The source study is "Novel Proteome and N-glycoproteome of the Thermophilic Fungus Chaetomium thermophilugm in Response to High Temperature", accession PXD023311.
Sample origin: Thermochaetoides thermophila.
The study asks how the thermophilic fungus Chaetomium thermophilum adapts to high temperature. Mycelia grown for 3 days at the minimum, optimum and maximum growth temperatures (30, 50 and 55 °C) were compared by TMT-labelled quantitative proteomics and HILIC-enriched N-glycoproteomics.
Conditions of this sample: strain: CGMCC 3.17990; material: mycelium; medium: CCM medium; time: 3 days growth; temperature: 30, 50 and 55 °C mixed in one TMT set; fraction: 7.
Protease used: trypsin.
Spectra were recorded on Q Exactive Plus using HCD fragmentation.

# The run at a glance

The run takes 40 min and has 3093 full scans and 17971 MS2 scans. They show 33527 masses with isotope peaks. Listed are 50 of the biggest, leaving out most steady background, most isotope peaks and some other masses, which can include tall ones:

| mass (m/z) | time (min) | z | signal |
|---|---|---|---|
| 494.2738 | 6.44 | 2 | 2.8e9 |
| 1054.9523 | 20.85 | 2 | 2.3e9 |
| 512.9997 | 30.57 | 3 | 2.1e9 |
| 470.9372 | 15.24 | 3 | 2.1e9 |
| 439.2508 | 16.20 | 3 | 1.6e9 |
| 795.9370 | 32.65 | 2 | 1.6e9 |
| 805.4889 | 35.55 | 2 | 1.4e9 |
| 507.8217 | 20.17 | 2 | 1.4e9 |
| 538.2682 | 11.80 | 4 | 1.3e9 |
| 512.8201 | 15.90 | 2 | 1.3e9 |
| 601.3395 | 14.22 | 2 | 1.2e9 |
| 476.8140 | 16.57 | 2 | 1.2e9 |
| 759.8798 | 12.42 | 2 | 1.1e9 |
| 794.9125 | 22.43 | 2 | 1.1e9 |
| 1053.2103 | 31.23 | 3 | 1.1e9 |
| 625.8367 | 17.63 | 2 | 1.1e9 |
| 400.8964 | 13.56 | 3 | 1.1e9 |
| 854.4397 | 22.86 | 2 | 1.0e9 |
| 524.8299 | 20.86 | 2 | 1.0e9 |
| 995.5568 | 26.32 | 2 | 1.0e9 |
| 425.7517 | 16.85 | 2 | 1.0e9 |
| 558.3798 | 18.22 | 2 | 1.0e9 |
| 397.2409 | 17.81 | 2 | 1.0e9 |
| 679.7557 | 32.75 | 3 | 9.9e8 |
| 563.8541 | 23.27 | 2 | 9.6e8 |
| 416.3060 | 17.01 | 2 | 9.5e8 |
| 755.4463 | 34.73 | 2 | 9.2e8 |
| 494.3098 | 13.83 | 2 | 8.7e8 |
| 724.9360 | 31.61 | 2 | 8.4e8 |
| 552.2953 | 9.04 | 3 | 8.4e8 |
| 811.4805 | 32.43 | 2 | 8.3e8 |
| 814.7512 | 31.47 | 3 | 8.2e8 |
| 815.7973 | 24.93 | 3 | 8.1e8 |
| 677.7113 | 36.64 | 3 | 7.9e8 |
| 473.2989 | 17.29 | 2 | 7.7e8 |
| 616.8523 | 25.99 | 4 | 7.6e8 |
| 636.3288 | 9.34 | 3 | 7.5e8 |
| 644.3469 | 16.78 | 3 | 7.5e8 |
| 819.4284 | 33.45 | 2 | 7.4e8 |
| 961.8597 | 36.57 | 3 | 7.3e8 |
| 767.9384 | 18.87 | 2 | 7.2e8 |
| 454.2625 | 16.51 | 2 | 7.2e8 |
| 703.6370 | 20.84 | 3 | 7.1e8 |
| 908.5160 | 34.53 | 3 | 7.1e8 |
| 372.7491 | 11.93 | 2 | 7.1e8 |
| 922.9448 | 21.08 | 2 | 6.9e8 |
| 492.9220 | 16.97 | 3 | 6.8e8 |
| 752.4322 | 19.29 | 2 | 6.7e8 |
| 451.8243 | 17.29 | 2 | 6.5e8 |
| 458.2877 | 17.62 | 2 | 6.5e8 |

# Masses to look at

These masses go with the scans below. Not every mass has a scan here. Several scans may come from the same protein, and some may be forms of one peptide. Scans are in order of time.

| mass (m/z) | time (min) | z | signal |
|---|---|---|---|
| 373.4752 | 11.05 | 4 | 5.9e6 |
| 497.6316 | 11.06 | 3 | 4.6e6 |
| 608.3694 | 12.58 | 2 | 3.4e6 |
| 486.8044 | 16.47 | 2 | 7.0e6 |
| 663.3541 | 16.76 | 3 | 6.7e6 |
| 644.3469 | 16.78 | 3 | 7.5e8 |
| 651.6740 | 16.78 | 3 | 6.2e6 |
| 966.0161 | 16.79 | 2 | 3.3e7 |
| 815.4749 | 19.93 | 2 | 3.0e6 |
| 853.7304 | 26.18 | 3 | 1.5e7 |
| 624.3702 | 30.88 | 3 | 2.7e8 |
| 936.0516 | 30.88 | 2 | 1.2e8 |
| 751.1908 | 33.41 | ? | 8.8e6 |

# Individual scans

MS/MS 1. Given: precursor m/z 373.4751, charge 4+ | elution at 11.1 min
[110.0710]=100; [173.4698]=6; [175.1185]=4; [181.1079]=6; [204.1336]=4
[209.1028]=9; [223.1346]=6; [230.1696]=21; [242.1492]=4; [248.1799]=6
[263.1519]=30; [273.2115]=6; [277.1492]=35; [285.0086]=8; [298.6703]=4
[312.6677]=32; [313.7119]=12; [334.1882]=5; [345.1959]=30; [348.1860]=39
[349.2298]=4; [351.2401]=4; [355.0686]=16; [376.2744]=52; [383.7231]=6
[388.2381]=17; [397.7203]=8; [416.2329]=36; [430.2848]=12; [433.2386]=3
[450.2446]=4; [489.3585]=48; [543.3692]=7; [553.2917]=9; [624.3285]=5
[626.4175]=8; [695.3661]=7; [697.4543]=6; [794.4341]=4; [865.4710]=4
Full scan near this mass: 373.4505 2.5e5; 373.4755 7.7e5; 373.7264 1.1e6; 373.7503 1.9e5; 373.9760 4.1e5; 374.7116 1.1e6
Annotated peaks:
- y(1), 376.2744
- y(2), 489.3585
- y(3), 626.4175
- y(3)^2+, 313.7119
- y(4), 697.4543
- y(4)^2+, 349.2298
- b(1), 345.1959
- b(2), 416.2329
- b(3), 553.2917
- b(3)^2+, 277.1492
- b(4), 624.3285
- b(4)^2+, 312.6677
- b(5), 695.3661
- b(5)^2+, 348.1860
- b(6), 794.4341
- b(6)^2+, 397.7203
- b(7), 865.4710
- b(7)^2+, 433.2386
- a(2), 388.2381
- internal AH-CO, 181.1079
- internal AH, 209.1028
- internal AAV, 242.1492
- imm(H), 110.0710
- intact tag, 230.1696
Suggested sequence: (+229.16)-DAHAAVAHLK(+229.16) [almost certain, 99%]

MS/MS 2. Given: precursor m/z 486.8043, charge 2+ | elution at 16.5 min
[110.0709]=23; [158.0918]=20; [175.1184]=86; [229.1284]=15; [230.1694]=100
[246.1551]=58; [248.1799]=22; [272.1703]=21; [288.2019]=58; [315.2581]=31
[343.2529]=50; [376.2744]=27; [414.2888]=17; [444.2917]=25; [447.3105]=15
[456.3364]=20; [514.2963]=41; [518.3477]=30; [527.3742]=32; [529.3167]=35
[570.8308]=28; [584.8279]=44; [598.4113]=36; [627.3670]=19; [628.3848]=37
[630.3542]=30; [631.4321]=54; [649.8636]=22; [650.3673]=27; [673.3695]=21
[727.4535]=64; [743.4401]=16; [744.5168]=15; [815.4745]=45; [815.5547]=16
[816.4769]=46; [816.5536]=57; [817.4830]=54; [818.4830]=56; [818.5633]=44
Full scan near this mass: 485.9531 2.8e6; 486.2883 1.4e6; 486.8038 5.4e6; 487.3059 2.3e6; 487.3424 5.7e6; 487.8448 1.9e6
Annotated peaks:
- y(1), 175.1184
- y(2), 246.1551
- y(6), 630.3542
- b(1), 343.2529
- b(2), 414.2888
- b(3), 527.3742
- b(4), 598.4113
- b(5), 727.4535
- y(1)-NH3, 158.0918
- y(2)-NH3, 229.1284
- a(1), 315.2581
- intact tag, 230.1694
Suggested sequence: (+229.16)-IALAEAR [highly likely, 85%]

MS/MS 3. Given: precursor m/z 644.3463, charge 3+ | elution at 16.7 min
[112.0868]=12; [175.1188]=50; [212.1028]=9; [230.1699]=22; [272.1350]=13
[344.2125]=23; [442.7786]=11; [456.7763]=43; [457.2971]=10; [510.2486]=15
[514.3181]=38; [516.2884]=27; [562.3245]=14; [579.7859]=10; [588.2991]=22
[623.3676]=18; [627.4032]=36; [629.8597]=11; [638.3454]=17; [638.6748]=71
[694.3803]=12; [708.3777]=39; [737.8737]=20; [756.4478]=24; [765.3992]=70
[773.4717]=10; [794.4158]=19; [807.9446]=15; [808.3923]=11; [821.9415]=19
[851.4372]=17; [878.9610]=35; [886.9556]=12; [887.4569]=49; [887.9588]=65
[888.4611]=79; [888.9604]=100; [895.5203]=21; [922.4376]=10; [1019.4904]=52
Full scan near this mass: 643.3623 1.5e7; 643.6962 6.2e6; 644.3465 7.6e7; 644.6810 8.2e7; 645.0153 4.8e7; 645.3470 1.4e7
Annotated peaks:
- y(1), 175.1188
- y(4), 516.2884
- y(6), 808.3923
- y(7), 922.4376
- y(8), 1019.4904
- y(8)^2+, 510.2486
- y(9)^2+, 588.2991
- y(12)^2+, 737.8737
- y(13)^2+, 794.4158
- b(1), 344.2125
- b(2), 457.2971
- b(3), 514.3181
- b(4), 627.4032
- b(5), 756.4478
- b(6)^2+, 456.7763
- b(8)^2+, 562.3245
- b(10)^2+, 708.3777
- b(11)^2+, 765.3992
- b(12)^2+, 821.9415
- b(13)^2+, 878.9610
- y(2)-NH3, 272.1350
- y(9)-NH3^2+, 579.7859
- b(6)-NH3, 895.5203
- parent-H2O^3+, 638.3454
- parent-NH3^3+, 638.6748
- internal PN, 212.1028
- imm(R-NH3), 112.0868
- intact tag, 230.1699
Suggested sequence: (+229.16)-NLGLERPNYENLNR [almost certain, 99%]

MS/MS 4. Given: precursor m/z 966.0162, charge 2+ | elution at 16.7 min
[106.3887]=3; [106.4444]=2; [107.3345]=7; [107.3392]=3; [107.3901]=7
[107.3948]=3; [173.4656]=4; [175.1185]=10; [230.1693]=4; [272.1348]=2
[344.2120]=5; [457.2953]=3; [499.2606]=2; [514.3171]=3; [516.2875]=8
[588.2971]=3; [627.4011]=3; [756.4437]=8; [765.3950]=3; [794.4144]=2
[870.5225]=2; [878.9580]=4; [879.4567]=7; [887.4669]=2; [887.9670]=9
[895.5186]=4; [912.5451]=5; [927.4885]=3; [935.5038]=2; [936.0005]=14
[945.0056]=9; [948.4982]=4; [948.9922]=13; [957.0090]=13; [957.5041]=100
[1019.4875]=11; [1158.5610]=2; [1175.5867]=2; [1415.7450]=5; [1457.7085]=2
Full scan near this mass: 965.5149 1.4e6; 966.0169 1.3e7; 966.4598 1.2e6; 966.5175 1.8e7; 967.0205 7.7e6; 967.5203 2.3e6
The same neutral mass as scan 3, at another charge and at about the same time. Recurring here: scan 3's b(5), b(11)^2+, b(13)^2+, y(1), y(4), y(8), y(9)^2+ and y(13)^2+.
Annotated peaks:
- y(1), 175.1185
- y(4), 516.2875
- y(8), 1019.4875
- y(9), 1175.5867
- y(9)^2+, 588.2971
- y(13)^2+, 794.4144
- b(1), 344.2120
- b(2), 457.2953
- b(3), 514.3171
- b(4), 627.4011
- b(5), 756.4437
- b(6), 912.5451
- b(10), 1415.7450
- b(11)^2+, 765.3950
- b(13)^2+, 878.9580
- y(2)-NH3, 272.1348
- y(4)-NH3, 499.2606
- y(9)-NH3, 1158.5610
- y(12)-NH3, 1457.7085
- b(6)-NH3, 895.5186
- parent-H2O^2+, 957.0090
- parent-NH3^2+, 957.5041
- intact tag, 230.1693
- b(13)^2+ iso1, 879.4567
Suggested sequence: (+229.16)-NLGLERPNYENLNR [almost certain, 99%]

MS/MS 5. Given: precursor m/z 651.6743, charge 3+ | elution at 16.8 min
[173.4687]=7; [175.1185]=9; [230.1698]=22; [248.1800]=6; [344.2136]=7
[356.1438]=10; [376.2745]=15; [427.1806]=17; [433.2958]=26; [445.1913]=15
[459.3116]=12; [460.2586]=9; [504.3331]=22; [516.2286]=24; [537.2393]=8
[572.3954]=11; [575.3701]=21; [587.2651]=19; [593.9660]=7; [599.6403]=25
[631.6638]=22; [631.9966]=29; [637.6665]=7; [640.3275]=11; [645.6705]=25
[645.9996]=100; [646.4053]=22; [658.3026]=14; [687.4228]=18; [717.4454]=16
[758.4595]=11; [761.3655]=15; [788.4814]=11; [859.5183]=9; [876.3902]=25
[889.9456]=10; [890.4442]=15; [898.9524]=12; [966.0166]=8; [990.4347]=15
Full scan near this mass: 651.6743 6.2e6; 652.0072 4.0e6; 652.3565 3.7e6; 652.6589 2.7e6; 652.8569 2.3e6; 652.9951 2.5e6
Annotated peaks: no ion series assigned
Suggested sequence: unassigned

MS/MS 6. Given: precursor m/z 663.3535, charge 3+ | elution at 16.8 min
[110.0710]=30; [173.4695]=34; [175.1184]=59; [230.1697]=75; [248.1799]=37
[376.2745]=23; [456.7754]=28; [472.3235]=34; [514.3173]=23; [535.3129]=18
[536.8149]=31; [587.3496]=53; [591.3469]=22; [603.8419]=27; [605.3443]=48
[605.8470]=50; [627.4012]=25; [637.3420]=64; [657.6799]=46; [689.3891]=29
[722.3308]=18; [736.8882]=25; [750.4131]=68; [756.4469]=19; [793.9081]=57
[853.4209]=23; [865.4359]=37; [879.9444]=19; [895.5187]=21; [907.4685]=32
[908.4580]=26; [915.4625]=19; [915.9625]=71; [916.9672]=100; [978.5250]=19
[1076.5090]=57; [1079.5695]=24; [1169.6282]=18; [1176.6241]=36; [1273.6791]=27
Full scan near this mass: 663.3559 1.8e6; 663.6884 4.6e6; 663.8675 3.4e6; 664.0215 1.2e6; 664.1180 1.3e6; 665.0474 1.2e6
Relative to scan 4, this peptide measures about 57.02 Da heavier. Recurring here: that scan's b(3), b(4), b(5) and y(1). Shifted by that mass, divided by the ion's charge: scan 4's b(11)^2+ to 793.9081, b(13)^2+ to 907.4685, y(8) to 1076.5090.
Annotated peaks:
- y(1), 175.1184
- y(8), 1076.5090
- b(3), 514.3173
- b(4), 627.4012
- b(5), 756.4469
- b(6)^2+, 456.7754
- b(10)^2+, 736.8882
- b(11)^2+, 793.9081
- b(13)^2+, 907.4685
- b(6)-NH3, 895.5187
- parent-NH3^3+, 657.6799
- intact tag, 230.1697
Suggested sequence: (+229.16)-NLGLERPNYE(+57.02)NLNR [more likely than not, 70%]

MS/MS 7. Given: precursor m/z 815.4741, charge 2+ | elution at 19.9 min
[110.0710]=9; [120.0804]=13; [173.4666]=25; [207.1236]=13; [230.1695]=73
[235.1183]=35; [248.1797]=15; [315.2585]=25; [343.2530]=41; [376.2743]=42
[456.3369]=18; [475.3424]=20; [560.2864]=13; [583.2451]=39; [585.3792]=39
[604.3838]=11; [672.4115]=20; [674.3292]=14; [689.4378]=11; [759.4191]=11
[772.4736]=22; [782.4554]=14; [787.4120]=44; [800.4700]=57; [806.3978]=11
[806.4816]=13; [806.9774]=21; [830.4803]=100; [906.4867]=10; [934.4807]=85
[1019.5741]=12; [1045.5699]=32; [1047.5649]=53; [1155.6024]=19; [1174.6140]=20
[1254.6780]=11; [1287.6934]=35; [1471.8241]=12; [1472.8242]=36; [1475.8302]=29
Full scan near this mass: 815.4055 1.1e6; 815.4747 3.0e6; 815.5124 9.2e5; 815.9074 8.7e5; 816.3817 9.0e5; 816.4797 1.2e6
Annotated peaks:
- y(1), 376.2743
- y(2), 475.3424
- y(3), 604.3838
- y(5), 830.4803
- y(7), 1045.5699
- y(8), 1174.6140
- y(9), 1287.6934
- b(1), 343.2530
- b(2), 456.3369
- b(3), 585.3792
- b(4), 672.4115
- b(5), 800.4700
- b(8), 1155.6024
- b(9), 1254.6780
- b(5)-H2O, 782.4554
- a(1), 315.2585
- a(5), 772.4736
- intact tag, 230.1695
Suggested sequence: (+229.16)-ILESQPEEVK(+229.16) [almost certain, 99%]

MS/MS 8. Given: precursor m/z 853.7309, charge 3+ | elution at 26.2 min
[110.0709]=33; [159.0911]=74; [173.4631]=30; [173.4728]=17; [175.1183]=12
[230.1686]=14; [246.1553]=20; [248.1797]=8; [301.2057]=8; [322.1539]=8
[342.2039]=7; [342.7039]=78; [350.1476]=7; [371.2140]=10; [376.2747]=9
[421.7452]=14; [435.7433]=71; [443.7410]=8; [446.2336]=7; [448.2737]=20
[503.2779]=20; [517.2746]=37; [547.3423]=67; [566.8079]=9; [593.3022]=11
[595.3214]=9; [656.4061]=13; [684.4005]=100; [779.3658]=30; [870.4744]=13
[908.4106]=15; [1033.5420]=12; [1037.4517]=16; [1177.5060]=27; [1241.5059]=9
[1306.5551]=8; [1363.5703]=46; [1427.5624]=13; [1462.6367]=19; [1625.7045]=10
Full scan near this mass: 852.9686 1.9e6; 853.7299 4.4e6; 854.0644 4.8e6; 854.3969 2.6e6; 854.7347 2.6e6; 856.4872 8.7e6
Annotated peaks:
- y(1), 175.1183
- y(2), 246.1553
- y(4), 446.2336
- y(5), 593.3022
- y(7), 779.3658
- y(8), 908.4106
- y(9), 1037.4517
- y(11), 1241.5059
- y(13), 1427.5624
- b(1), 301.2057
- b(2), 448.2737
- b(3), 547.3423
- b(4), 684.4005
- b(4)^2+, 342.7039
- b(5), 870.4744
- b(5)^2+, 435.7433
- b(6), 1033.5420
- b(6)^2+, 517.2746
- b(7)^2+, 566.8079
- b(8)^2+, 595.3214
- y(11)-CH4SO, 1177.5060
- y(12)-CH4SO, 1306.5551
- y(13)-CH4SO, 1363.5703
- y(14)-CH4SO, 1462.6367
- y(15)-CH4SO, 1625.7045
- a(4), 656.4061
- internal WY-CO, 322.1539
- internal WY, 350.1476
- imm(H), 110.0709
- imm(W), 159.0911
- intact tag, 230.1686
Suggested sequence: (+229.16)-AFVHWYVGEGM(+15.99)EEGEFAEAR [almost certain, 99%]

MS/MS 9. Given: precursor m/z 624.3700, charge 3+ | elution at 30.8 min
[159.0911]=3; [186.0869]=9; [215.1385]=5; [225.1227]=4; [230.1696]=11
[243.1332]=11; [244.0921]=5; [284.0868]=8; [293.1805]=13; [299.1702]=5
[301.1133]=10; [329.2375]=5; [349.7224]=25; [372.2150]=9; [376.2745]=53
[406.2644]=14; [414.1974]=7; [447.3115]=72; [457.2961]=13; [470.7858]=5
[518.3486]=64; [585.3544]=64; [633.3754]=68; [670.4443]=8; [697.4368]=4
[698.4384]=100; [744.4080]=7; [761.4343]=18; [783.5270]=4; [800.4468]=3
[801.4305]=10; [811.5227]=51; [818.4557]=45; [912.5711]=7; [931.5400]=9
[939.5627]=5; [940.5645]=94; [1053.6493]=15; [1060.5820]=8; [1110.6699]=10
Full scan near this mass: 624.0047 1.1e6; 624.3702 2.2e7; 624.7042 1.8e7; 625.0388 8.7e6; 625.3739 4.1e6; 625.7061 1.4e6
Annotated peaks:
- y(1), 376.2745
- y(2), 447.3115
- y(3), 518.3486
- y(4), 633.3754
- y(5), 761.4343
- y(6), 818.4557
- y(7), 931.5400
- y(8), 1060.5820
- b(1), 329.2375
- b(2), 457.2961
- b(3), 585.3544
- b(4), 698.4384
- b(5), 811.5227
- b(6), 940.5645
- b(7), 1053.6493
- b(8), 1110.6699
- y(5)-NH3, 744.4080
- y(5)-H2O^2+, 372.2150
- y(6)-H2O, 800.4468
- y(6)-NH3, 801.4305
- a(4), 670.4443
- a(5), 783.5270
- a(6), 912.5711
- internal GQ, 186.0869
- internal IE-CO, 215.1385
- internal IE-H2O, 225.1227
- internal IE, 243.1332
- internal QD, 244.0921
- internal LGQ, 299.1702
- internal GQD, 301.1133
- internal LGQD, 414.1974
- intact tag, 230.1696
Suggested sequence: (+229.16)-VQQLIELGQDAAK(+229.16) [almost certain, 99%]

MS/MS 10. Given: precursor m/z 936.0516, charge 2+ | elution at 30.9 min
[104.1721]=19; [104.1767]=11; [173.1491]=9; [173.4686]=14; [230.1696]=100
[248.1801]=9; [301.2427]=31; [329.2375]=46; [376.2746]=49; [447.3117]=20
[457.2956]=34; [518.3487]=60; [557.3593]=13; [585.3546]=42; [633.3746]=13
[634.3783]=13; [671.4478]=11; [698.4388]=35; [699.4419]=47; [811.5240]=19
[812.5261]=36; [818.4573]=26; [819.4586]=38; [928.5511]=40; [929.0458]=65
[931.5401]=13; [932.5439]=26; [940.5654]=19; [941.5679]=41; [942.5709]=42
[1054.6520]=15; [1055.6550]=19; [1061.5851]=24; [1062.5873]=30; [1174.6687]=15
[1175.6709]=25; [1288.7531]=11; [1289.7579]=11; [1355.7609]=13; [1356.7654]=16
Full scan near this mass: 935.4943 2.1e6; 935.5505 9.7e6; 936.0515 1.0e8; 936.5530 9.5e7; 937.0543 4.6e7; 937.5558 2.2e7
Same neutral mass as scan 9, at another charge and at about the same time. Shared peaks include that scan's b(5), b(6), y(1), y(2), y(3), y(4), y(6) and y(7).
Annotated peaks:
- y(1), 376.2746
- y(2), 447.3117
- y(3), 518.3487
- y(4), 633.3746
- y(6), 818.4573
- y(7), 931.5401
- b(1), 329.2375
- b(2), 457.2956
- b(3), 585.3546
- b(4), 698.4388
- b(5), 811.5240
- b(6), 940.5654
- a(1), 301.2427
- a(3), 557.3593
- intact tag, 230.1696
Suggested sequence: (+229.16)-VQQLIELGQDAAK(+229.16) [almost certain, 99%]

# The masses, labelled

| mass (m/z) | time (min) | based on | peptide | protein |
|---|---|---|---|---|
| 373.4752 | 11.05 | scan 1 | (+229.16)-DAHAAVAHLK(+229.16) | Tubulin alpha chain (G0S1Y1) |
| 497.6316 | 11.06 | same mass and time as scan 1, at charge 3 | (+229.16)-DAHAAVAHLK(+229.16) | Tubulin alpha chain (G0S1Y1) |
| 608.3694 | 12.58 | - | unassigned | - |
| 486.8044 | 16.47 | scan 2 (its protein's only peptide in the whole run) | (+229.16)-IALAEAR | Zinc-finger domain-containing protein (G0S1V1) (rests on one peptide) |
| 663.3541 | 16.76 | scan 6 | (+229.16)-NLGLERPNYE(+57.02)NLNR (uncertain) | Tubulin alpha chain (G0S1Y1), if the peptide is right |
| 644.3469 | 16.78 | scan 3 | (+229.16)-NLGLERPNYENLNR | Tubulin alpha chain (G0S1Y1) |
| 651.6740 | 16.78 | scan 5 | unassigned | - |
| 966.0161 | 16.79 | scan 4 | (+229.16)-NLGLERPNYENLNR | Tubulin alpha chain (G0S1Y1) |
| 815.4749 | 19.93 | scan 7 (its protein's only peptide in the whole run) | (+229.16)-ILESQPEEVK(+229.16) | Arsenite methyltransferase (G0SAC6) (rests on one peptide) |
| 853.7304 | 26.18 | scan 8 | (+229.16)-AFVHWYVGEGM(+15.99)EEGEFAEAR | Tubulin alpha chain (G0S1Y1) |
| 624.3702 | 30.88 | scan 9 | (+229.16)-VQQLIELGQDAAK(+229.16) | 2-methylcitrate dehydratase-like protein (G0S1D1) |
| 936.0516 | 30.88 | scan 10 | (+229.16)-VQQLIELGQDAAK(+229.16) | 2-methylcitrate dehydratase-like protein (G0S1D1) |
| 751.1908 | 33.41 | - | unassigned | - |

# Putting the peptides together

- Scans 1, 3, 4 and 8: 3 peptides of Tubulin alpha chain (CTHT_0015250, G0S1Y1, Chaetomium thermophilum). These scans cover residues 216-229, 327-336 and 403-422 of its 449 residues. Scan 6 may belong here too.